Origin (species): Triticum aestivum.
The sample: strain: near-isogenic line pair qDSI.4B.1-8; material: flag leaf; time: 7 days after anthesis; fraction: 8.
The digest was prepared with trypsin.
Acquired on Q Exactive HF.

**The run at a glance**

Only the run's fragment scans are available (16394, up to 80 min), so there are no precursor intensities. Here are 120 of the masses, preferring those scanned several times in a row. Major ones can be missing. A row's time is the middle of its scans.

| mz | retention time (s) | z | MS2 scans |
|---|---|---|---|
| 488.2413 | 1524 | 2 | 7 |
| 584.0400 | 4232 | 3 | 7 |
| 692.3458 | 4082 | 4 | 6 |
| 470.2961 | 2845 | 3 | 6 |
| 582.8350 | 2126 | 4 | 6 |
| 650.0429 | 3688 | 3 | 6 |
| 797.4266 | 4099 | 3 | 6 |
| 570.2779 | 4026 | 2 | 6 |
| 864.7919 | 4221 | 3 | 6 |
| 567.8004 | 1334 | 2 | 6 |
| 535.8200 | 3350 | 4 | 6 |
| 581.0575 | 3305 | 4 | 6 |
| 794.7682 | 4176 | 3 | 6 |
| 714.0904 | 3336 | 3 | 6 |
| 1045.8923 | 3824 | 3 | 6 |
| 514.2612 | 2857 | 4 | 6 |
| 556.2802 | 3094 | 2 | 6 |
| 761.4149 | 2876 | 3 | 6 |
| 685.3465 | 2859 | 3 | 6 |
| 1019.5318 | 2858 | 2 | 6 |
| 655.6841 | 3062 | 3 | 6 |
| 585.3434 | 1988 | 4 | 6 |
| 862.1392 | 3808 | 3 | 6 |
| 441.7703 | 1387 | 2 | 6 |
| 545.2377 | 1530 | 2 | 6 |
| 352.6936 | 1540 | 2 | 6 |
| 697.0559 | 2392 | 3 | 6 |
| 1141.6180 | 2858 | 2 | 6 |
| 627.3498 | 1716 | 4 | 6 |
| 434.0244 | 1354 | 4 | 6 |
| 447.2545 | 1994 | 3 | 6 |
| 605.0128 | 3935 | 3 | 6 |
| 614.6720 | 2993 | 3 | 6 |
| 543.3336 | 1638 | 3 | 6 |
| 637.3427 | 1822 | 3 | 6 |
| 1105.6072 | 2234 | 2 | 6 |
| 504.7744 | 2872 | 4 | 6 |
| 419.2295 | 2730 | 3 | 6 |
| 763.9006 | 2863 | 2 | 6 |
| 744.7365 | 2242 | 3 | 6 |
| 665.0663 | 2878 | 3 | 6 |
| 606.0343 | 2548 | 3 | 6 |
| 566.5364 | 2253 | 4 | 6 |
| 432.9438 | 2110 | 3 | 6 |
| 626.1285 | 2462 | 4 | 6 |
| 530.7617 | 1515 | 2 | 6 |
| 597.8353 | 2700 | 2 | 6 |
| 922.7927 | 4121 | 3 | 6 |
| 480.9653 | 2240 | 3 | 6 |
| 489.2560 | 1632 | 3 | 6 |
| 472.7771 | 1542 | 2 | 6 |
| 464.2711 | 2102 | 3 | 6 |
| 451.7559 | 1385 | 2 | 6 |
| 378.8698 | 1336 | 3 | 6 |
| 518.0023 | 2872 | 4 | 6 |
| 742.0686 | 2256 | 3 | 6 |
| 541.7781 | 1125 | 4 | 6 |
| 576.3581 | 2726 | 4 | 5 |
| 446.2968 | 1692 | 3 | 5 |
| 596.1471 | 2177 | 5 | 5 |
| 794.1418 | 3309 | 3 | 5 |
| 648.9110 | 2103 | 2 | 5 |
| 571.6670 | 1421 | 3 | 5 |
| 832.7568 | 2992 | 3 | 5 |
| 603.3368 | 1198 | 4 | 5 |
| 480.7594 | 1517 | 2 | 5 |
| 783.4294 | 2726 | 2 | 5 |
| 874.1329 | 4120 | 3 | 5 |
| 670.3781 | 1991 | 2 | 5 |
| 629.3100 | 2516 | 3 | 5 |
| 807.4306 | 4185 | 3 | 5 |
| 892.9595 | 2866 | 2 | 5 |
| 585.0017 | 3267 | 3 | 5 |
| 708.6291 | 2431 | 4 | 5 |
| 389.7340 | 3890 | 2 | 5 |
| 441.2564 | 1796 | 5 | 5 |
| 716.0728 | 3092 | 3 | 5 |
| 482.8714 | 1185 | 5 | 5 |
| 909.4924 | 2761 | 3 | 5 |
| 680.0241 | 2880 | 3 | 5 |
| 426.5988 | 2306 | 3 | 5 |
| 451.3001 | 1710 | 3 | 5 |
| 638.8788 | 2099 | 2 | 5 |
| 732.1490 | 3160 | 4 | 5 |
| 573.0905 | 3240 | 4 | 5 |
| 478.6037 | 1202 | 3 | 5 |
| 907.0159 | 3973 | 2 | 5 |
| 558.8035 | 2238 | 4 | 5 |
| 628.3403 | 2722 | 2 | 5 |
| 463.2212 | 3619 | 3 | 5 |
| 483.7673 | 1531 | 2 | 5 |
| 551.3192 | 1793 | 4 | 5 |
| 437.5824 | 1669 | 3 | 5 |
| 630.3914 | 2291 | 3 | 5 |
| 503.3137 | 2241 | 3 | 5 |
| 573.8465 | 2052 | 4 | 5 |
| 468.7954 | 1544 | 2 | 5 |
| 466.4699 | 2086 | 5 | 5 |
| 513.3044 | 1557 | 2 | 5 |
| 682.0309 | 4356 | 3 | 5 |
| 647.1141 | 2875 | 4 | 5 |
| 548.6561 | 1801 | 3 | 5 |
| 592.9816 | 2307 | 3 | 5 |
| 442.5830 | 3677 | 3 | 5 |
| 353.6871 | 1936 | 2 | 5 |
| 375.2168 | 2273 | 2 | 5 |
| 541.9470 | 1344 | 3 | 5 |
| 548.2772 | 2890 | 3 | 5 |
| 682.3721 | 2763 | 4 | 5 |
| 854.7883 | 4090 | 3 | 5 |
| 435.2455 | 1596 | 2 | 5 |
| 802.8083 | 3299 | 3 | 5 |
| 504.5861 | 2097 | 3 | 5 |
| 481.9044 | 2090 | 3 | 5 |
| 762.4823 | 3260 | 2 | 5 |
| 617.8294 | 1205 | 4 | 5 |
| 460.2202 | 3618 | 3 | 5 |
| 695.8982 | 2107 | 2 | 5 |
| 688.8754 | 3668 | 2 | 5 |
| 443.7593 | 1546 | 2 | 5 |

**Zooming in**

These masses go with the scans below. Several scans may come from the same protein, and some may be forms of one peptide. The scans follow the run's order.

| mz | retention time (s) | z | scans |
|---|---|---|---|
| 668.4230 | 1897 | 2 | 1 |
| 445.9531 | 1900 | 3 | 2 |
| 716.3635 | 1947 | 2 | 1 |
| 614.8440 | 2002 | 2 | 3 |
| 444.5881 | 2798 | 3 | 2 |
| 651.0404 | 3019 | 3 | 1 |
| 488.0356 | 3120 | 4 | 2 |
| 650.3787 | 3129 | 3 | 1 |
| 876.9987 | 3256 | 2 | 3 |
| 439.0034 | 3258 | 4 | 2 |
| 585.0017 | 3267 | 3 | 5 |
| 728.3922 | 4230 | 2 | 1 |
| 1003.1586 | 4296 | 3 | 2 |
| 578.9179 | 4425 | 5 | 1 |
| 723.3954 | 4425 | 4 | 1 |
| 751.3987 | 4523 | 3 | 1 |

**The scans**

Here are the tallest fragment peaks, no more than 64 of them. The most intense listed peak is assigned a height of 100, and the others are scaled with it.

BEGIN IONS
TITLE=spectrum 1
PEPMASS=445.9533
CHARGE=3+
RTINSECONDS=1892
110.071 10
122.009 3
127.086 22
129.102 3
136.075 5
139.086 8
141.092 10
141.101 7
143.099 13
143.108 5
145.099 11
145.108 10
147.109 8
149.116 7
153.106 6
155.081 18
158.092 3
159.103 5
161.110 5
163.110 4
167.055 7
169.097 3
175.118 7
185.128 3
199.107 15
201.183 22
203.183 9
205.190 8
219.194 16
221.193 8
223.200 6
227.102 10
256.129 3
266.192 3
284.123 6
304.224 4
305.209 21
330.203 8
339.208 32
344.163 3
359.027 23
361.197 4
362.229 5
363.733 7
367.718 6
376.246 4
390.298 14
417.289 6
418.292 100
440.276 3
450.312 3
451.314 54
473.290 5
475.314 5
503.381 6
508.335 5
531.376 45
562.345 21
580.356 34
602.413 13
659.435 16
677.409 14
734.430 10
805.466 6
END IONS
Call: (+304.21)-IIAGPEK(+304.21)
Reliability: confident, 99%
From: AAA+ ATPase domain-containing protein (CFC21_105953, A0A9R1MDB3)
Ions assigned:
- 127.086: int GP-CO
- 155.081: int GP
- 185.128: int IA
- 199.107: int PE-CO
- 227.102: int PE
- 284.123: int GPE
- 305.209: intact tag
- 330.203: y3-H2O²⁺
- 339.208: y3²⁺
- 367.718: y4²⁺
- 390.298: a1
- 418.292: b1
- 440.276: prec-NH3³⁺
- 451.314: y1
- 503.381: a2
- 531.376: b2
- 562.345: y2-H2O
- 580.356: y2
- 602.413: b3
- 659.435: b4
- 677.409: y3
- 734.430: y4
- 805.466: y5

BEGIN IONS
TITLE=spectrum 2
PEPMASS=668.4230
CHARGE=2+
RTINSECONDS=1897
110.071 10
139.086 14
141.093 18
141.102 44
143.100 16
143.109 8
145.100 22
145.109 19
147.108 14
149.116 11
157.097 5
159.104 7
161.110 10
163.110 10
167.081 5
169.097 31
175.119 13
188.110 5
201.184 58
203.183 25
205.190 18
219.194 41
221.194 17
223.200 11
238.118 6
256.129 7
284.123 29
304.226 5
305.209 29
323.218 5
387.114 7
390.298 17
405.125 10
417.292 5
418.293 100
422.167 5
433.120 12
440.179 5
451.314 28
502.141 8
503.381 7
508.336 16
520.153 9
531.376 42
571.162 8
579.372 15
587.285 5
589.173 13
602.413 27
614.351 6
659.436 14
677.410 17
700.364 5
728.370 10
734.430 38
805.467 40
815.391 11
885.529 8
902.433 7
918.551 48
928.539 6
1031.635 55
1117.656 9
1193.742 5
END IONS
Same neutral mass as scan 1, in a different charge state and at about the same time. The peaks in common include that scan's b1, b2, b3, b4, y1, y3, y4 and y5.
Call: (+304.21)-IIAGPEK(+304.21)
Reliability: confident, 99%
From: AAA+ ATPase domain-containing protein (CFC21_105953, A0A9R1MDB3)
Ions assigned:
- 284.123: int GPE
- 305.209: intact tag
- 390.298: a1
- 418.293: b1
- 451.314: y1
- 503.381: a2
- 531.376: b2
- 602.413: b3
- 659.436: b4
- 677.410: y3
- 734.430: y4
- 805.467: y5
- 885.529: b6
- 918.551: y6

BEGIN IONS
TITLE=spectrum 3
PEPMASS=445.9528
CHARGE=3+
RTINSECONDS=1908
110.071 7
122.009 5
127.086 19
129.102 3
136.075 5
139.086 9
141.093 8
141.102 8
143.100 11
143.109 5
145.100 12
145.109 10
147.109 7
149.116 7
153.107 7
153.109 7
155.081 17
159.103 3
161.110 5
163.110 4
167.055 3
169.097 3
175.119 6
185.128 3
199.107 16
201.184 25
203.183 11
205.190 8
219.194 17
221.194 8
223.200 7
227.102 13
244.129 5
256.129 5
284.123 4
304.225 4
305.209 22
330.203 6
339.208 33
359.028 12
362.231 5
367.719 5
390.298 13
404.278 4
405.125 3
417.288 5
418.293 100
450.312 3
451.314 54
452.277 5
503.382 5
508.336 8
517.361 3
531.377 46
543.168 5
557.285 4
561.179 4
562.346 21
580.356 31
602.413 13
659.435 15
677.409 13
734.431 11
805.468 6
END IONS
The same precursor as scan 1 and at about the same time. Recurring here: that scan's b4, y1, y2, y3, y3²⁺, y4, y4²⁺ and y5.
Call: (+304.21)-IIAGPEK(+304.21)
Reliability: confident, 99%
From: AAA+ ATPase domain-containing protein (CFC21_105953, A0A9R1MDB3)
Ions assigned:
- 127.086: int GP-CO
- 155.081: int GP
- 185.128: int IA
- 199.107: int PE-CO
- 227.102: int PE
- 284.123: int GPE
- 305.209: intact tag
- 330.203: y3-H2O²⁺
- 339.208: y3²⁺
- 367.719: y4²⁺
- 390.298: a1
- 418.293: b1
- 451.314: y1
- 503.382: a2
- 531.377: b2
- 562.346: y2-H2O
- 580.356: y2
- 602.413: b3
- 659.435: b4
- 677.409: y3
- 734.431: y4
- 805.468: y5

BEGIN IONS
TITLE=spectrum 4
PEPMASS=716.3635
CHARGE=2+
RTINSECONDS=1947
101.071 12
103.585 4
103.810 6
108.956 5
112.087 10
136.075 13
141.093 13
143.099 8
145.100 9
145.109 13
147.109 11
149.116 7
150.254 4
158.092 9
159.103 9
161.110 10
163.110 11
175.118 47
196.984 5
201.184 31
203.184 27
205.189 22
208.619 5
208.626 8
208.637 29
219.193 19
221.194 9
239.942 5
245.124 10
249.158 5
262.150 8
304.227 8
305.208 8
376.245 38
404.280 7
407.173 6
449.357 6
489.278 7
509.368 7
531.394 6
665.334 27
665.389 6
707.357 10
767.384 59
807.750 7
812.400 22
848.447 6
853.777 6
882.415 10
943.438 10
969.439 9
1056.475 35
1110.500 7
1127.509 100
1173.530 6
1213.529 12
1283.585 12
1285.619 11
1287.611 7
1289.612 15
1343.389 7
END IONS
Call: (+304.21)-ASSDFMQVSR
Reliability: confident, 99%
From: AAA+ ATPase domain-containing protein (CFC21_105953, A0A9R1MDB3)
Ions assigned:
- 101.071: immonium Q
- 112.087: immonium R-NH3
- 158.092: y1-NH3
- 175.118: y1
- 245.124: y2-NH3
- 262.150: y2
- 376.245: b1
- 407.173: int FMQ
- 489.278: y4
- 665.334: b4
- 707.357: prec-H2O²⁺
- 767.384: y6
- 812.400: b5
- 882.415: y7
- 943.438: b6
- 969.439: y8
- 1056.475: y9

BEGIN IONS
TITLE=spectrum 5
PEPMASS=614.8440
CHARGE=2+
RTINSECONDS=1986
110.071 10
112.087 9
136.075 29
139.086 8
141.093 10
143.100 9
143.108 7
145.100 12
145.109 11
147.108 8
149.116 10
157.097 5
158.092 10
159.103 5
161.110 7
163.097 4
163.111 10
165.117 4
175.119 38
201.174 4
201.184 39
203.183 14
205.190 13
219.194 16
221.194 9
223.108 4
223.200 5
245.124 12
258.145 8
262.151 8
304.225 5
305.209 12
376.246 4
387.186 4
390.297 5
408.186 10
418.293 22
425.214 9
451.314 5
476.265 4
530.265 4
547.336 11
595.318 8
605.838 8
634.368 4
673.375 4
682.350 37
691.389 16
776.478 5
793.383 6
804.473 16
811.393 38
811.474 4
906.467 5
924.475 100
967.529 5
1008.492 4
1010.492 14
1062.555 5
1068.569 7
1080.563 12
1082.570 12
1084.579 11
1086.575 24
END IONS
Call: (+304.21)-LESGLYSR
Reliability: confident, 99%
From: AAA+ ATPase domain-containing protein (CFC21_105953, A0A9R1MDB3)
Ions assigned:
- 112.087: immonium R-NH3
- 136.075: immonium Y
- 158.092: y1-NH3
- 175.119: y1
- 245.124: y2-NH3
- 258.145: int SGL
- 262.151: y2
- 305.209: intact tag
- 387.186: int ESGL
- 390.297: a1
- 408.186: y3-NH3
- 418.293: b1
- 425.214: y3
- 547.336: b2
- 595.318: y5
- 605.838: prec-H2O²⁺
- 634.368: b3
- 673.375: b4-H2O
- 682.350: y6
- 691.389: b4
- 776.478: a5
- 793.383: y7-H2O
- 804.473: b5
- 811.393: y7
- 967.529: b6

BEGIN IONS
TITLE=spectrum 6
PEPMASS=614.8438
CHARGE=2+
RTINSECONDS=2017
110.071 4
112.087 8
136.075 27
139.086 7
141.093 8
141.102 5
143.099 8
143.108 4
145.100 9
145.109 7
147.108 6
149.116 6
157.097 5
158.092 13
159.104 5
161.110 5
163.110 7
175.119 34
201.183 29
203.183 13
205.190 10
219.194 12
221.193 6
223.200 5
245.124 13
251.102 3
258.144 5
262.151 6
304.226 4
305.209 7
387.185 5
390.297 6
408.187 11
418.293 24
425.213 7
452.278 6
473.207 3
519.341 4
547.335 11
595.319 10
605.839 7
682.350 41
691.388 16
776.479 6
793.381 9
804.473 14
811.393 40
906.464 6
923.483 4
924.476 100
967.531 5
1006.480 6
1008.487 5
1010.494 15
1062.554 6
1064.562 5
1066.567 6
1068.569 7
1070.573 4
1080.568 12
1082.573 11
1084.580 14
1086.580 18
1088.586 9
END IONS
Same precursor as scan 5. Recurring here: that scan's b5, b6, y1, y2, y3, y5, y6 and y7.
Call: (+304.21)-LESGLYSR
Reliability: confident, 99%
From: AAA+ ATPase domain-containing protein (CFC21_105953, A0A9R1MDB3)
Ions assigned:
- 112.087: immonium R-NH3
- 136.075: immonium Y
- 158.092: y1-NH3
- 175.119: y1
- 245.124: y2-NH3
- 251.102: int YS
- 258.144: int SGL
- 262.151: y2
- 305.209: intact tag
- 387.185: int ESGL
- 390.297: a1
- 408.187: y3-NH3
- 418.293: b1
- 425.213: y3
- 519.341: a2
- 547.335: b2
- 595.319: y5
- 605.839: prec-H2O²⁺
- 682.350: y6
- 691.388: b4
- 776.479: a5
- 793.381: y7-H2O
- 804.473: b5
- 811.393: y7
- 967.531: b6

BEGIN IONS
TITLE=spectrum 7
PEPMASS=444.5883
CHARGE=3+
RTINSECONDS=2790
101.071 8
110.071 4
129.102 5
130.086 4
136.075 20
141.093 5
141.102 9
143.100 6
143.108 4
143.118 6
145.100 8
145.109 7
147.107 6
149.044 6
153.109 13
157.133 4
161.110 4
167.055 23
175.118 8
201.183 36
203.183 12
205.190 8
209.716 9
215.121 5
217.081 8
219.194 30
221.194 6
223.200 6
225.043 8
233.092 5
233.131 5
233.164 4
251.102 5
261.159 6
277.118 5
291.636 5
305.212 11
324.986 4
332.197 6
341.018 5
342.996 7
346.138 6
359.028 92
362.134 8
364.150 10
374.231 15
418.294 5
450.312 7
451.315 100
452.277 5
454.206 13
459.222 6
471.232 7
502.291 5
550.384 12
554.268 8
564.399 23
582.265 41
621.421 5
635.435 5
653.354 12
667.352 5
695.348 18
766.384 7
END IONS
Call: YSEFLAAVK(+304.21)
Reliability: confident, 98%
From: AAA+ ATPase domain-containing protein (CFC21_105953, A0A9R1MDB3)
Ions assigned:
- 136.075: immonium Y
- 233.092: b2-H2O
- 251.102: b2
- 305.212: intact tag
- 332.197: int FLA
- 346.138: int SEF-H2O
- 362.134: b3-H2O
- 364.150: int SEF
- 451.315: y1
- 550.384: y2
- 621.421: y3

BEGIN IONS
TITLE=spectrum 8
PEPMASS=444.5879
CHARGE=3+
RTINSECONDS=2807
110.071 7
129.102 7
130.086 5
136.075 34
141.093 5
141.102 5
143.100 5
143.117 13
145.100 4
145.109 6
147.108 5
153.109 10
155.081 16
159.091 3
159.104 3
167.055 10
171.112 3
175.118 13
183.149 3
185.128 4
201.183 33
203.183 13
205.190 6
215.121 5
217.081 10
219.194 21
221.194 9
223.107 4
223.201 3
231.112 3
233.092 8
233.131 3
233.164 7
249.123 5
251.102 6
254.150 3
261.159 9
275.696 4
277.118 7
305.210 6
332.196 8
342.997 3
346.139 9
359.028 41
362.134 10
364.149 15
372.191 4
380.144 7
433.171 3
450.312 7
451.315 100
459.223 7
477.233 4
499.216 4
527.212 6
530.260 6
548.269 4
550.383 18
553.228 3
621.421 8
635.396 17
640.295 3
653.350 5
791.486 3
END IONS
The same precursor as scan 7 and at about the same time. Shared peaks include that scan's b2, y1, y2 and y3.
Call: YSEFLAAVK(+304.21)
Reliability: confident, 99%
From: AAA+ ATPase domain-containing protein (CFC21_105953, A0A9R1MDB3)
Ions assigned:
- 136.075: immonium Y
- 223.107: a2
- 233.092: b2-H2O
- 251.102: b2
- 275.696: y2²⁺
- 305.210: intact tag
- 332.196: int FLA
- 346.139: int SEF-H2O
- 362.134: b3-H2O
- 364.149: int SEF
- 380.144: b3
- 451.315: y1
- 477.233: int SEFL
- 499.216: a4
- 527.212: b4
- 550.383: y2
- 621.421: y3
- 640.295: b5

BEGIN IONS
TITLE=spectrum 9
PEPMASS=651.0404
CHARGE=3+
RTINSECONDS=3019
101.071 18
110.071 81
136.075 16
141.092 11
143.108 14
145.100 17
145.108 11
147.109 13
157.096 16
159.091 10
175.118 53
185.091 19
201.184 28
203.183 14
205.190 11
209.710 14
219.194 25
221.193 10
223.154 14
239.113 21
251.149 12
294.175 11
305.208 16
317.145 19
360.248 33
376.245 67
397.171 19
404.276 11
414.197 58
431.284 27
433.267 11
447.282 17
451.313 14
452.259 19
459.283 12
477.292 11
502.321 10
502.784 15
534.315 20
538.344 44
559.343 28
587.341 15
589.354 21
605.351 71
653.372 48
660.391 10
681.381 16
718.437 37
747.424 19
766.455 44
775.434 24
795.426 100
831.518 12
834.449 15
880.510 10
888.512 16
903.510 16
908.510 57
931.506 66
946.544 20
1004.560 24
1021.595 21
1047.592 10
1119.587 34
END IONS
Call: (+304.21)-ATQIIN(+0.98)THIDILHR selected as M+1
Reliability: probable, 90%
From: AAA+ ATPase domain-containing protein (CFC21_105953, A0A9R1MDB3)
Ions assigned:
- 101.071: immonium Q
- 110.071: immonium H
- 175.118: y1
- 223.154: int HI-CO
- 239.113: int TH
- 251.149: int HI
- 376.245: b1
- 452.259: y7²⁺
- 459.283: b2-H2O
- 477.292: b2
- 502.784: y8²⁺
- 538.344: y4
- 587.341: b3-H2O
- 605.351: b3
- 653.372: y5
- 718.437: b4
- 766.455: y6
- 831.518: b5
- 903.510: y7
- 946.544: b6
- 1004.560: y8
- 1047.592: b7
- 1119.587: y9

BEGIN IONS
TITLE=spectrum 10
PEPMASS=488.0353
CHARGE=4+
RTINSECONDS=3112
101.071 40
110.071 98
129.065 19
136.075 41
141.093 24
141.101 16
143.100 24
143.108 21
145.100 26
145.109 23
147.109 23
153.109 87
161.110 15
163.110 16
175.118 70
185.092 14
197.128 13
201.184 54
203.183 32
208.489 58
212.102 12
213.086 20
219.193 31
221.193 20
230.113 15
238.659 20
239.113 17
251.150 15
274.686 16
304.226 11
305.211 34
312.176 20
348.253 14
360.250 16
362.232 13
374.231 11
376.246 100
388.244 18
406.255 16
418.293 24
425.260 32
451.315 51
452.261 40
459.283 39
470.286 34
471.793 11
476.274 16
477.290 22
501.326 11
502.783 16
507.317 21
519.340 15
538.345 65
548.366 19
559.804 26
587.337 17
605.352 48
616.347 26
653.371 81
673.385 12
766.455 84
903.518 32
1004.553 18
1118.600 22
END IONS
Call: (+304.21)-ATQIINTHIDILHR
Reliability: confident, 99%
From: AAA+ ATPase domain-containing protein (CFC21_105953, A0A9R1MDB3)
Ions assigned:
- 101.071: immonium Q
- 110.071: immonium H
- 175.118: y1
- 212.102: int TQ-H2O
- 230.113: int TQ
- 239.113: int TH
- 251.150: int HI
- 305.211: intact tag
- 312.176: y2
- 348.253: a1
- 376.246: b1
- 425.260: y3
- 452.261: y7²⁺
- 459.283: b2-H2O
- 477.290: b2
- 502.783: y8²⁺
- 538.345: y4
- 559.804: y9²⁺
- 587.337: b3-H2O
- 605.352: b3
- 616.347: y10²⁺
- 653.371: y5
- 766.455: y6
- 903.518: y7
- 1004.553: y8
- 1118.600: y9

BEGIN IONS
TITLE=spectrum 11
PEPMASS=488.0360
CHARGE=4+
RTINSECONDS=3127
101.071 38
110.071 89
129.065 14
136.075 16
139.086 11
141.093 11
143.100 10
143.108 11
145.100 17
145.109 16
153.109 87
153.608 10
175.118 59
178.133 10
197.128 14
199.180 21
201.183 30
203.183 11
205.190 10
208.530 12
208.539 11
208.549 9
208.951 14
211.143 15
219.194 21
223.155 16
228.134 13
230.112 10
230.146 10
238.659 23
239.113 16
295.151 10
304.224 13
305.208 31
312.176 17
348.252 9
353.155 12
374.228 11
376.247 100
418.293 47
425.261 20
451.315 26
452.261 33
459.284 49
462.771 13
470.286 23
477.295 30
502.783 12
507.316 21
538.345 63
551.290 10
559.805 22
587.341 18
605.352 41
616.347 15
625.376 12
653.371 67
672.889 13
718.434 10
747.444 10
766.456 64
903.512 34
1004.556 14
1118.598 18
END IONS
The same precursor as scan 10 and at about the same time. The peaks in common include that scan's y6, y7, y7²⁺, y8, y8²⁺, y9, y9²⁺ and y10²⁺.
Call: (+304.21)-ATQIINTHIDILHR
Reliability: confident, 99%
From: AAA+ ATPase domain-containing protein (CFC21_105953, A0A9R1MDB3)
Ions assigned:
- 101.071: immonium Q
- 110.071: immonium H
- 175.118: y1
- 228.134: int IN
- 230.112: int TQ
- 239.113: int TH
- 295.151: y2-NH3
- 312.176: y2
- 348.252: a1
- 353.155: int NTH
- 376.247: b1
- 425.261: y3
- 452.261: y7²⁺
- 459.284: b2-H2O
- 477.295: b2
- 502.783: y8²⁺
- 538.345: y4
- 551.290: y9-NH3²⁺
- 559.805: y9²⁺
- 587.341: b3-H2O
- 605.352: b3
- 616.347: y10²⁺
- 653.371: y5
- 672.889: y11²⁺
- 718.434: b4
- 766.456: y6
- 903.512: y7
- 1004.556: y8
- 1118.598: y9

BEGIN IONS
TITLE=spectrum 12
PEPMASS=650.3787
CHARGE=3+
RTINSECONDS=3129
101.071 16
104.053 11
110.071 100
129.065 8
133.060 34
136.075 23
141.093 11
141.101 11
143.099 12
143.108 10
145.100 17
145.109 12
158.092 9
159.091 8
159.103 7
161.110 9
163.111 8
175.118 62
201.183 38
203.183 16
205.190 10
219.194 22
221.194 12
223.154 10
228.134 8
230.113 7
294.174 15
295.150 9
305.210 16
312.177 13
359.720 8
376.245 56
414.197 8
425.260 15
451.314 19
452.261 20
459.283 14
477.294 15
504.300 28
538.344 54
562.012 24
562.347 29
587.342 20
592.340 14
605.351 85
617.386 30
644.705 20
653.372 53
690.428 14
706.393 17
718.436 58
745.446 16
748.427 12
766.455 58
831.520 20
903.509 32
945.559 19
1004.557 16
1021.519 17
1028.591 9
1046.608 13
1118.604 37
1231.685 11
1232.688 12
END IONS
The same neutral mass as scan 11, in a different charge state and at about the same time. Shared peaks include scan 11's y3, y4, y5, y6, y7, y7²⁺, y8 and y9.
Call: (+304.21)-ATQIINTHIDILHR
Reliability: confident, 99%
From: AAA+ ATPase domain-containing protein (CFC21_105953, A0A9R1MDB3)
Ions assigned:
- 101.071: immonium Q
- 110.071: immonium H
- 158.092: y1-NH3
- 175.118: y1
- 228.134: int IN
- 230.113: int TQ
- 295.150: y2-NH3
- 305.210: intact tag
- 312.177: y2
- 376.245: b1
- 425.260: y3
- 452.261: y7²⁺
- 459.283: b2-H2O
- 477.294: b2
- 538.344: y4
- 587.342: b3-H2O
- 592.340: b8²⁺
- 605.351: b3
- 644.705: prec-NH3³⁺
- 653.372: y5
- 706.393: b10²⁺
- 718.436: b4
- 766.455: y6
- 831.520: b5
- 903.509: y7
- 945.559: b6
- 1004.557: y8
- 1028.591: b7-H2O
- 1046.608: b7
- 1118.604: y9
- 1231.685: y10
- 1232.688: y10 M+1

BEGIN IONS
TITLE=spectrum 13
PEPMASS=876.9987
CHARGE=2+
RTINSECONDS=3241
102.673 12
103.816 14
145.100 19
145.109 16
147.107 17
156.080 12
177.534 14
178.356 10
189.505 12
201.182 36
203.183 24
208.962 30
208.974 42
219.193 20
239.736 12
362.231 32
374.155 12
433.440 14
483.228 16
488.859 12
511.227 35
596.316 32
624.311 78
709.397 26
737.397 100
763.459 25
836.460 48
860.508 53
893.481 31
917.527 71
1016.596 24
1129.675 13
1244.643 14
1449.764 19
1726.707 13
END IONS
Call: (+304.21)-GC(+45.99)LLVGPPGTGK(+304.21)
Reliability: confident, 99%
From: AAA+ ATPase domain-containing protein (CFC21_105953, A0A9R1MDB3)
Ions assigned:
- 362.231: b1
- 483.228: a2
- 511.227: b2
- 596.316: a3
- 624.311: b3
- 709.397: a4
- 737.397: b4
- 763.459: y5
- 836.460: b5
- 860.508: y6
- 893.481: b6
- 917.527: y7
- 1016.596: y8
- 1129.675: y9

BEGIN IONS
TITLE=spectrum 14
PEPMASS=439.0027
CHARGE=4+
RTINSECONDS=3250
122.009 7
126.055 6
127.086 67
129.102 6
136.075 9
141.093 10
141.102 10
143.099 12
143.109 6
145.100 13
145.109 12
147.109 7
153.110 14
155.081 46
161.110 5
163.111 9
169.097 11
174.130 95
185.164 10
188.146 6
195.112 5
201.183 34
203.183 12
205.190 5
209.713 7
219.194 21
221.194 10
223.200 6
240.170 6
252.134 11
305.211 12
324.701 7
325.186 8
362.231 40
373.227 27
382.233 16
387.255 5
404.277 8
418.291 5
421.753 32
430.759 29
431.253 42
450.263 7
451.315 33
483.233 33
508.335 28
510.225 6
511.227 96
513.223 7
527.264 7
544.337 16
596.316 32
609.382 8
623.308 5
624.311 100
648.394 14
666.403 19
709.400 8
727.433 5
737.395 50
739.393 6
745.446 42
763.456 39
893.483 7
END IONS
Same neutral mass as scan 13, in a different charge state and at about the same time. Recurring here: scan 13's b1, b2, b3, b4, b6 and y5.
Call: (+304.21)-GC(+45.99)LLVGPPGTGK(+304.21)
Reliability: confident, 99%
From: AAA+ ATPase domain-containing protein (CFC21_105953, A0A9R1MDB3)
Ions assigned:
- 127.086: int GP-CO
- 155.081: int GP
- 195.112: int PP
- 252.134: int GPP
- 305.211: intact tag
- 324.701: y4-H2O²⁺
- 362.231: b1
- 373.227: y5-H2O²⁺
- 382.233: y5²⁺
- 421.753: y6-H2O²⁺
- 430.759: y6²⁺
- 450.263: y7-H2O²⁺
- 451.315: y1
- 483.233: a2
- 508.335: y2
- 511.227: b2
- 596.316: a3
- 609.382: y3
- 624.311: b3
- 648.394: y4-H2O
- 666.403: y4
- 709.400: a4
- 737.395: b4
- 745.446: y5-H2O
- 763.456: y5
- 893.483: b6

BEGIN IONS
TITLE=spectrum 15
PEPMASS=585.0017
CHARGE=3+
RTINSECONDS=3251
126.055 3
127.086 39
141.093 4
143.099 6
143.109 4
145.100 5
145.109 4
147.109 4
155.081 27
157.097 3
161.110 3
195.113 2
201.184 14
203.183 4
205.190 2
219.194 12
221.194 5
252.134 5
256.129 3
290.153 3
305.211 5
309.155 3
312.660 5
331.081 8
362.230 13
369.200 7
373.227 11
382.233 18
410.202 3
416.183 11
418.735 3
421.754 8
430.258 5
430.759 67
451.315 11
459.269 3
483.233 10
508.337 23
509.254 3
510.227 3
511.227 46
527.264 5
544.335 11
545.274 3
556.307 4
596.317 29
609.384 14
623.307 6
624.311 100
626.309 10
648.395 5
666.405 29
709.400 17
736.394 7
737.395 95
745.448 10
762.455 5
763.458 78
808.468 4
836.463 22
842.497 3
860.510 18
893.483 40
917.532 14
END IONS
The same neutral mass as scan 13, at another charge and at about the same time. Shared peaks include that scan's b2, b3, b4, b5, b6, y5, y6 and y7.
Call: (+304.21)-GC(+45.99)LLVGPPGTGK(+304.21)
Reliability: confident, 99%
From: AAA+ ATPase domain-containing protein (CFC21_105953, A0A9R1MDB3)
Ions assigned:
- 127.086: int GP-CO
- 155.081: int GP
- 157.097: int VG
- 195.113: int PP
- 252.134: int GPP
- 256.129: int PGT
- 305.211: intact tag
- 309.155: int GPPG
- 362.230: b1
- 373.227: y5-H2O²⁺
- 382.233: y5²⁺
- 410.202: int PPGTG
- 421.754: y6-H2O²⁺
- 430.759: y6²⁺
- 451.315: y1
- 459.269: y7²⁺
- 483.233: a2
- 508.337: y2
- 511.227: b2
- 596.317: a3
- 609.384: y3
- 624.311: b3
- 648.395: y4-H2O
- 666.405: y4
- 709.400: a4
- 737.395: b4
- 745.448: y5-H2O
- 763.458: y5
- 808.468: a5
- 836.463: b5
- 842.497: y6-H2O
- 860.510: y6
- 893.483: b6
- 917.532: y7

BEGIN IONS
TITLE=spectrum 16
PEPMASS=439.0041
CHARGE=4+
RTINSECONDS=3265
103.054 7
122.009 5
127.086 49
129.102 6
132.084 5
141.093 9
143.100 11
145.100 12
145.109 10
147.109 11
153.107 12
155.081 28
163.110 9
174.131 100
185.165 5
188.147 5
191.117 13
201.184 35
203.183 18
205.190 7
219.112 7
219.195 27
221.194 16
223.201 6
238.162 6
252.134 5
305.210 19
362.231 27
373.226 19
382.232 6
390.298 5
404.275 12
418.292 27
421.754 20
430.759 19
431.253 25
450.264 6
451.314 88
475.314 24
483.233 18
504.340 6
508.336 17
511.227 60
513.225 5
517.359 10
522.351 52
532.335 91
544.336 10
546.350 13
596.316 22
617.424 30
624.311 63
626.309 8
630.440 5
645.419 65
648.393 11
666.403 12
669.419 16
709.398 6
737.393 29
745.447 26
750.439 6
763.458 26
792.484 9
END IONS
The same neutral mass as scan 15, in a different charge state and at about the same time. Recurring here: scan 15's b3, b4, y1, y2, y4, y5, y5²⁺ and y6²⁺.
Call: (+304.21)-GC(+45.99)LLVGPPGTGK(+304.21)
Reliability: confident, 99%
From: AAA+ ATPase domain-containing protein (CFC21_105953, A0A9R1MDB3)
Ions assigned:
- 252.134: int GPP
- 305.210: intact tag
- 362.231: b1
- 373.226: y5-H2O²⁺
- 382.232: y5²⁺
- 421.754: y6-H2O²⁺
- 430.759: y6²⁺
- 450.264: y7-H2O²⁺
- 451.314: y1
- 483.233: a2
- 508.336: y2
- 511.227: b2
- 596.316: a3
- 624.311: b3
- 648.393: y4-H2O
- 666.403: y4
- 709.398: a4
- 737.393: b4
- 745.447: y5-H2O
- 763.458: y5

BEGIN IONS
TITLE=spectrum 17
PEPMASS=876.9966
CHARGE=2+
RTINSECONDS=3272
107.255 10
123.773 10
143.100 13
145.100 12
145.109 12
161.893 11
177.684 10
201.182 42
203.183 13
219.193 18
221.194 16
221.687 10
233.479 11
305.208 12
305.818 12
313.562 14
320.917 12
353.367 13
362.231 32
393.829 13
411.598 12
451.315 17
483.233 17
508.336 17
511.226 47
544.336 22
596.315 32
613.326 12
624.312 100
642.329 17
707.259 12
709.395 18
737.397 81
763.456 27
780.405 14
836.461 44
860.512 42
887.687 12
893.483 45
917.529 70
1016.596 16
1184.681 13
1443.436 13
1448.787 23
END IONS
The same neutral mass as scan 14, in a different charge state and at about the same time. Recurring here: scan 14's b1, b2, b3, b4, b6, y1, y2 and y5.
Call: (+304.21)-GC(+45.99)LLVGPPGTGK(+304.21)
Reliability: confident, 99%
From: AAA+ ATPase domain-containing protein (CFC21_105953, A0A9R1MDB3)
Ions assigned:
- 305.208: intact tag
- 362.231: b1
- 451.315: y1
- 483.233: a2
- 508.336: y2
- 511.226: b2
- 596.315: a3
- 624.312: b3
- 709.395: a4
- 737.397: b4
- 763.456: y5
- 836.461: b5
- 860.512: y6
- 893.483: b6
- 917.529: y7
- 1016.596: y8

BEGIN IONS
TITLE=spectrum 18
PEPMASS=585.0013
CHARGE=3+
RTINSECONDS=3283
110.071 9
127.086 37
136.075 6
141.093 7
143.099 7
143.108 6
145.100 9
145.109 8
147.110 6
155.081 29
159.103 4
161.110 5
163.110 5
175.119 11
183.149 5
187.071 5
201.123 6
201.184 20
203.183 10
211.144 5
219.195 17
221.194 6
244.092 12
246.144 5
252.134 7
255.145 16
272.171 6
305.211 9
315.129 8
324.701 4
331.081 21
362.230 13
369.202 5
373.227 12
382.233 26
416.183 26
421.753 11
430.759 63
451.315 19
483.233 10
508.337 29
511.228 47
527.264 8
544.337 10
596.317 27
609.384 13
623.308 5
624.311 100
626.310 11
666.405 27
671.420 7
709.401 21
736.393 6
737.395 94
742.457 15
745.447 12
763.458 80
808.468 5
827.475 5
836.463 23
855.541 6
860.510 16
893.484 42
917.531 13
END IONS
Same neutral mass as scan 14, at another charge. Recurring here: scan 14's b6, y1, y2, y3, y4, y5, y5²⁺ and y6²⁺.
Call: (+304.21)-GC(+45.99)LLVGPPGTGK(+304.21)
Reliability: confident, 99%
From: AAA+ ATPase domain-containing protein (CFC21_105953, A0A9R1MDB3)
Ions assigned:
- 127.086: int GP-CO
- 155.081: int GP
- 252.134: int GPP
- 305.211: intact tag
- 324.701: y4-H2O²⁺
- 362.230: b1
- 373.227: y5-H2O²⁺
- 382.233: y5²⁺
- 421.753: y6-H2O²⁺
- 430.759: y6²⁺
- 451.315: y1
- 483.233: a2
- 508.337: y2
- 511.228: b2
- 596.317: a3
- 609.384: y3
- 624.311: b3
- 666.405: y4
- 709.401: a4
- 737.395: b4
- 745.447: y5-H2O
- 763.458: y5
- 808.468: a5
- 836.463: b5
- 860.510: y6
- 893.484: b6
- 917.531: y7

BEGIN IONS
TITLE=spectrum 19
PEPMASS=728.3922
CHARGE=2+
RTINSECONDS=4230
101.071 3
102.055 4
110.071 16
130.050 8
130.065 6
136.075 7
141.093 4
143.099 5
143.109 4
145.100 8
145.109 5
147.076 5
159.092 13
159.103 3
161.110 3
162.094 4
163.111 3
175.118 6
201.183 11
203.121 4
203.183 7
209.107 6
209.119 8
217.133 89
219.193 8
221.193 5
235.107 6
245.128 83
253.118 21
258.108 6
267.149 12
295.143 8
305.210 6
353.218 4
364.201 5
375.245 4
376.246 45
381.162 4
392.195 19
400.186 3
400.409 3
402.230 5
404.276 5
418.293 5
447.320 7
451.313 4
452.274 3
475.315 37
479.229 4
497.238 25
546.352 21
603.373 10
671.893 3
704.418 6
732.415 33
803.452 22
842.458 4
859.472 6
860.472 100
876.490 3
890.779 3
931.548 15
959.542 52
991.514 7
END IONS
Call: (+304.21)-AVAGEAGVPFFS
Reliability: confident, 99%
From: AAA+ ATPase domain-containing protein (CFC21_105953, A0A9R1MDB3)
Ions assigned:
- 102.055: immonium E
- 217.133: int PF-CO
- 235.107: y2-H2O
- 245.128: int PF
- 253.118: y2
- 258.108: int AGE
- 267.149: int FF-CO
- 295.143: int FF
- 305.210: intact tag
- 376.246: b1
- 392.195: int PFF
- 400.186: y3
- 447.320: a2
- 475.315: b2
- 479.229: y4-H2O
- 497.238: y4
- 546.352: b3
- 603.373: b4
- 704.418: a5
- 732.415: b5
- 803.452: b6
- 842.458: b7-H2O
- 860.472: b7
- 931.548: a8
- 959.542: b8

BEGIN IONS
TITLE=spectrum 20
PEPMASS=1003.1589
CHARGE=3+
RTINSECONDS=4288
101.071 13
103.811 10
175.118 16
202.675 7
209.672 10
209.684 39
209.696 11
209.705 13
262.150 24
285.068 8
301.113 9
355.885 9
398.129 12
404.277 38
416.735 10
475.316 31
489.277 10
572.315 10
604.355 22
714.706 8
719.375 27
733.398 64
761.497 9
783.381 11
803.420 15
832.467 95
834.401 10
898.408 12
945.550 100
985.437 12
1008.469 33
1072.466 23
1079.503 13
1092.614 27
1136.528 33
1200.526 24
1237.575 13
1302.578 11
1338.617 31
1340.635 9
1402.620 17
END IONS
Compared with scan 4, the neutral mass is about 1575.74 Da heavier. Recurring here: scan 4's y1, y2 and y4.
Call: (+304.21)-VAEEVIFGQDNVTTGASSDFM(+15.99)QVSR
Reliability: confident, 99%
From: AAA+ ATPase domain-containing protein (CFC21_105953, A0A9R1MDB3)
Ions assigned:
- 101.071: immonium Q
- 175.118: y1
- 262.150: y2
- 301.113: int GQD
- 404.277: b1
- 475.316: b2
- 489.277: y4
- 572.315: y5-CH4SO
- 604.355: b3
- 719.375: y6-CH4SO
- 733.398: b4
- 783.381: y6
- 832.467: b5
- 834.401: y7-CH4SO
- 898.408: y7
- 945.550: b6
- 985.437: y8
- 1008.469: y9-CH4SO
- 1072.466: y9
- 1079.503: y20-H2O²⁺
- 1092.614: b7
- 1136.528: y11-CH4SO
- 1200.526: y11
- 1237.575: y12-CH4SO
- 1302.578: y24²⁺
- 1338.617: y13-CH4SO
- 1402.620: y13

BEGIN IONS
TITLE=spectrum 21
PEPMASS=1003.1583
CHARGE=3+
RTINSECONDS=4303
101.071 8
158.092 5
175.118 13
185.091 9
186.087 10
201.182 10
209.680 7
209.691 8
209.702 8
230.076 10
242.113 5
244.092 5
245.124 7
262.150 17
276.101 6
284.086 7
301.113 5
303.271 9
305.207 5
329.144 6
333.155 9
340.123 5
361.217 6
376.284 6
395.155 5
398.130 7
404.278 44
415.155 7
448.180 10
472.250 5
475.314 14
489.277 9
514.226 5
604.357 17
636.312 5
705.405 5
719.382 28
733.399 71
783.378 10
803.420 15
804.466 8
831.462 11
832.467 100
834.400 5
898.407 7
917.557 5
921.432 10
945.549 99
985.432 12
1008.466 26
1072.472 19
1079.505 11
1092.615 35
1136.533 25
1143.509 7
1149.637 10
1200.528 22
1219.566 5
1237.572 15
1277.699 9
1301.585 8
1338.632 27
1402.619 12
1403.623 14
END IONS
The same precursor as scan 20 and at about the same time. The peaks in common include that scan's y2, y4, y6, y7, y8, y9, y11 and y13.
Call: (+304.21)-VAEEVIFGQDNVTTGASSDFM(+15.99)QVSR
Reliability: confident, 99%
From: AAA+ ATPase domain-containing protein (CFC21_105953, A0A9R1MDB3)
Ions assigned:
- 101.071: immonium Q
- 158.092: y1-NH3
- 175.118: y1
- 186.087: int GQ
- 230.076: int DN
- 244.092: int QD
- 245.124: y2-NH3
- 262.150: y2
- 276.101: int M(+15.99)Q
- 301.113: int GQD
- 329.144: int DNV
- 333.155: int FGQ
- 361.217: y3
- 376.284: a1
- 404.278: b1
- 415.155: int GQDN
- 448.180: int FGQD
- 472.250: y4-NH3
- 475.314: b2
- 489.277: y4
- 604.357: b3
- 636.312: y5
- 705.405: a4
- 719.382: y6-CH4SO
- 733.399: b4
- 783.378: y6
- 832.467: b5
- 898.407: y7
- 917.557: a6
- 921.432: y8-CH4SO
- 945.549: b6
- 985.432: y8
- 1008.466: y9-CH4SO
- 1072.472: y9
- 1079.505: y20-H2O²⁺
- 1092.615: b7
- 1136.533: y11-CH4SO
- 1143.509: y10
- 1149.637: b8
- 1200.528: y11
- 1237.572: y12-CH4SO
- 1277.699: b9
- 1301.585: y12
- 1402.619: y13
- 1403.623: y13 M+1

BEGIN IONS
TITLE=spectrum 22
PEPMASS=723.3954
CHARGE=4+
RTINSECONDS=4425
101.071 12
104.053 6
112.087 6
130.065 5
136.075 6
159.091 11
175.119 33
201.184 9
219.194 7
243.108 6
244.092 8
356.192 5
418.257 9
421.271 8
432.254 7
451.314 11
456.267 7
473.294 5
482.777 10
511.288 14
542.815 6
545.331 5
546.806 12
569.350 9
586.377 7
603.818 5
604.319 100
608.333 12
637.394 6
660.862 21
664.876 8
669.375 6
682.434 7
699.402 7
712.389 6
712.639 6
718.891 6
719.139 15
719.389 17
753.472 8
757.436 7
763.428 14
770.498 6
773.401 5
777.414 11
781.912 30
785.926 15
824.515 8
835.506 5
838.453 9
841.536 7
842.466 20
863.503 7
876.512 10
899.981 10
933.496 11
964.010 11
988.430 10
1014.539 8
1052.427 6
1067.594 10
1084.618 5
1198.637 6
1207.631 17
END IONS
Call: (+304.21)-RTPGFTGADLQNLMNEAAILAARR
Reliability: confident, 99%
From: AAA+ ATPase domain-containing protein (CFC21_105953, A0A9R1MDB3)
Ions assigned:
- 101.071: immonium Q
- 104.053: immonium M
- 112.087: immonium R-NH3
- 175.119: y1
- 243.108: int QN
- 244.092: int NE
- 356.192: int LQN
- 421.271: y8²⁺
- 432.254: b5²⁺
- 456.267: y4-NH3
- 473.294: y4
- 482.777: b6²⁺
- 511.288: b7²⁺
- 542.815: y10²⁺
- 545.331: b2-NH3
- 546.806: b8²⁺
- 569.350: y5-NH3
- 586.377: y5
- 604.319: b9²⁺
- 608.333: y11²⁺
- 660.862: b10²⁺
- 664.876: y12²⁺
- 682.434: y6-NH3
- 699.402: b4-NH3
- 718.891: prec-H2O⁴⁺
- 719.139: prec-NH3⁴⁺
- 719.389: prec-NH3⁴⁺ M+1
- 753.472: y7-NH3
- 770.498: y7
- 773.401: b12-NH3²⁺
- 777.414: y14-NH3²⁺
- 781.912: b12²⁺
- 785.926: y14²⁺
- 824.515: y8-NH3
- 835.506: a5
- 838.453: b13²⁺
- 841.536: y8
- 842.466: y15²⁺
- 863.503: b5
- 899.981: y16²⁺
- 964.010: y18²⁺
- 1014.539: y19²⁺
- 1067.594: y10-NH3
- 1084.618: y10
- 1198.637: y11-NH3
- 1207.631: b9

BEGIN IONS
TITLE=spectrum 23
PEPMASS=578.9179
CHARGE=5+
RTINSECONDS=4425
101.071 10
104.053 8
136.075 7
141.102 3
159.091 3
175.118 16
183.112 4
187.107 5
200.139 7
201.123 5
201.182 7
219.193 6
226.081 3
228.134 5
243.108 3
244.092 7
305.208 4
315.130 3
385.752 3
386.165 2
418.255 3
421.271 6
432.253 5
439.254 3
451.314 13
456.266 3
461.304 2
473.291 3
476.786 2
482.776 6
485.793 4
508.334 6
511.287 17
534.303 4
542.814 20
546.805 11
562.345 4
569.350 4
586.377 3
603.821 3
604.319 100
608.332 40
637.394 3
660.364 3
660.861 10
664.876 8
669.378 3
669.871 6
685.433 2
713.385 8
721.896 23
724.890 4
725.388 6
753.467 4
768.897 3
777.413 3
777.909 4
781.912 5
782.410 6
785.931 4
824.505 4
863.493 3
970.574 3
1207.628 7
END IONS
The same neutral mass as scan 22, at another charge and at about the same time. Shared peaks include scan 22's y1, y4, y5, y8²⁺, y10²⁺, y11²⁺, y12²⁺ and y14²⁺.
Call: (+304.21)-RTPGFTGADLQNLMNEAAILAARR
Reliability: confident, 99%
From: AAA+ ATPase domain-containing protein (CFC21_105953, A0A9R1MDB3)
Ions assigned:
- 101.071: immonium Q
- 104.053: immonium M
- 175.118: y1
- 200.139: int NL-CO
- 226.081: int NE-H2O
- 228.134: int NL
- 243.108: int QN
- 244.092: int NE
- 315.130: int NEA
- 385.752: y7²⁺
- 386.165: int NEAA
- 421.271: y8²⁺
- 432.253: b5²⁺
- 456.266: y4-NH3
- 473.291: y4
- 476.786: y9-H2O²⁺
- 482.776: b6²⁺
- 485.793: y9²⁺
- 511.287: b7²⁺
- 534.303: y10-NH3²⁺
- 542.814: y10²⁺
- 546.805: b8²⁺
- 569.350: y5-NH3
- 586.377: y5
- 604.319: b9²⁺
- 608.332: y11²⁺
- 660.861: b10²⁺
- 664.876: y12²⁺
- 713.385: y13-NH3²⁺
- 721.896: y13²⁺
- 724.890: b11²⁺
- 725.388: b11²⁺ M+1
- 753.467: y7-NH3
- 777.413: y14-NH3²⁺
- 777.909: y14-NH3²⁺ M+1
- 781.912: b12²⁺
- 782.410: b12²⁺ M+1
- 785.931: y14²⁺
- 824.505: y8-NH3
- 863.493: b5
- 970.574: y9
- 1207.628: b9

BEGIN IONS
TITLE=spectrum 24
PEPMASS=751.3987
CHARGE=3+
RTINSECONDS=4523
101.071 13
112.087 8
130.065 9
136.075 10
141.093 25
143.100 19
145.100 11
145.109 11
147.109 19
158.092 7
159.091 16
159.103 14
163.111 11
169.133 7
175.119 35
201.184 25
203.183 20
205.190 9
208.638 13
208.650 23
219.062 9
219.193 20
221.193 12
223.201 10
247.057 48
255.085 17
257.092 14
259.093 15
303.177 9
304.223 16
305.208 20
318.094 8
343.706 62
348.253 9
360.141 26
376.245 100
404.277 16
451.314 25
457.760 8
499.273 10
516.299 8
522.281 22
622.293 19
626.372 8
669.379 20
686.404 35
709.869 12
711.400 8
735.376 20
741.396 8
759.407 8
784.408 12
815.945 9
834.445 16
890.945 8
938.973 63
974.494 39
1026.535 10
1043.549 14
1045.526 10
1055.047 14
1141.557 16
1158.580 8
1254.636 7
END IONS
Call: (+304.21)-APC(+45.99)IVFIDEIDAVGRQR
Reliability: likely, 70%
Close rivals: (+304.21)-APC(+45.99)LVFIDEIDAVGRQR, unlikely, 30%
From: AAA+ ATPase domain-containing protein (CFC21_105953, A0A9R1MDB3)
Ions assigned under the best match:
- 101.071: immonium Q
- 112.087: immonium R-NH3
- 158.092: y1-NH3
- 175.119: y1
- 219.062: int PC(+45.99)-CO
- 247.057: int PC(+45.99)
- 303.177: y2
- 343.706: y6²⁺
- 348.253: a1
- 360.141: int PC(+45.99)I
- 376.245: b1
- 457.760: y8²⁺
- 499.273: y4-NH3
- 516.299: y4
- 522.281: y9²⁺
- 622.293: b3
- 669.379: y6-NH3
- 686.404: y6
- 709.869: y12²⁺
- 735.376: b4
- 759.407: y13²⁺
- 784.408: y7-NH3
- 815.945: y14²⁺
- 834.445: b5
- 938.973: y16²⁺
- 1026.535: y9-NH3
- 1043.549: y9
- 1141.557: y10-NH3
- 1158.580: y10
- 1254.636: y11-NH3

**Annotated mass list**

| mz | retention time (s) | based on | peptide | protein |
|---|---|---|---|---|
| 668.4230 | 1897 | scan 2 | (+304.21)-IIAGPEK(+304.21) | AAA+ ATPase domain-containing protein (A0A9R1MDB3) |
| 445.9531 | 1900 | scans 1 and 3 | (+304.21)-IIAGPEK(+304.21) | AAA+ ATPase domain-containing protein (A0A9R1MDB3) |
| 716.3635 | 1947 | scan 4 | (+304.21)-ASSDFMQVSR | AAA+ ATPase domain-containing protein (A0A9R1MDB3) |
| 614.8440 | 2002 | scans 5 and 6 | (+304.21)-LESGLYSR | AAA+ ATPase domain-containing protein (A0A9R1MDB3) |
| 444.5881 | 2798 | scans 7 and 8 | YSEFLAAVK(+304.21) | AAA+ ATPase domain-containing protein (A0A9R1MDB3) |
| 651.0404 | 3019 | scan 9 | (+304.21)-ATQIIN(+0.98)THIDILHR selected as M+1 | AAA+ ATPase domain-containing protein (A0A9R1MDB3) |
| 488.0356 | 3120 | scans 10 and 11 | (+304.21)-ATQIINTHIDILHR | AAA+ ATPase domain-containing protein (A0A9R1MDB3) |
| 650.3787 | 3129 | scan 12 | (+304.21)-ATQIINTHIDILHR | AAA+ ATPase domain-containing protein (A0A9R1MDB3) |
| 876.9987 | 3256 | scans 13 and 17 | (+304.21)-GC(+45.99)LLVGPPGTGK(+304.21) | AAA+ ATPase domain-containing protein (A0A9R1MDB3) |
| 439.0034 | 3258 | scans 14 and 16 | (+304.21)-GC(+45.99)LLVGPPGTGK(+304.21) | AAA+ ATPase domain-containing protein (A0A9R1MDB3) |
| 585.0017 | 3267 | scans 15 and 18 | (+304.21)-GC(+45.99)LLVGPPGTGK(+304.21) | AAA+ ATPase domain-containing protein (A0A9R1MDB3) |
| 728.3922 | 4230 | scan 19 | (+304.21)-AVAGEAGVPFFS | AAA+ ATPase domain-containing protein (A0A9R1MDB3) |
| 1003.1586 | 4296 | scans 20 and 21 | (+304.21)-VAEEVIFGQDNVTTGASSDFM(+15.99)QVSR | AAA+ ATPase domain-containing protein (A0A9R1MDB3) |
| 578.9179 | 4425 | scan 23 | (+304.21)-RTPGFTGADLQNLMNEAAILAARR | AAA+ ATPase domain-containing protein (A0A9R1MDB3) |
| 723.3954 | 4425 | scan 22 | (+304.21)-RTPGFTGADLQNLMNEAAILAARR | AAA+ ATPase domain-containing protein (A0A9R1MDB3) |
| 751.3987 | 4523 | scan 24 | (+304.21)-APC(+45.99)IVFIDEIDAVGRQR (I or L uncertain) | AAA+ ATPase domain-containing protein (A0A9R1MDB3) |

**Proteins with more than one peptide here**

- Scans 1, 2, 3, 4, 5, 6, 7, 8, 9, 10, 11, 12, 13, 14, 15, 16, 17, 18, 19, 20, 21, 22, 23 and 24: 10 peptides of AAA+ ATPase domain-containing protein (CFC21_105953, A0A9R1MDB3). These scans cover residues 107-115, 269-280, 286-297, 326-342, 434-457, 474-480, 537-544, 559-583 and 645-658 of its 688 residues.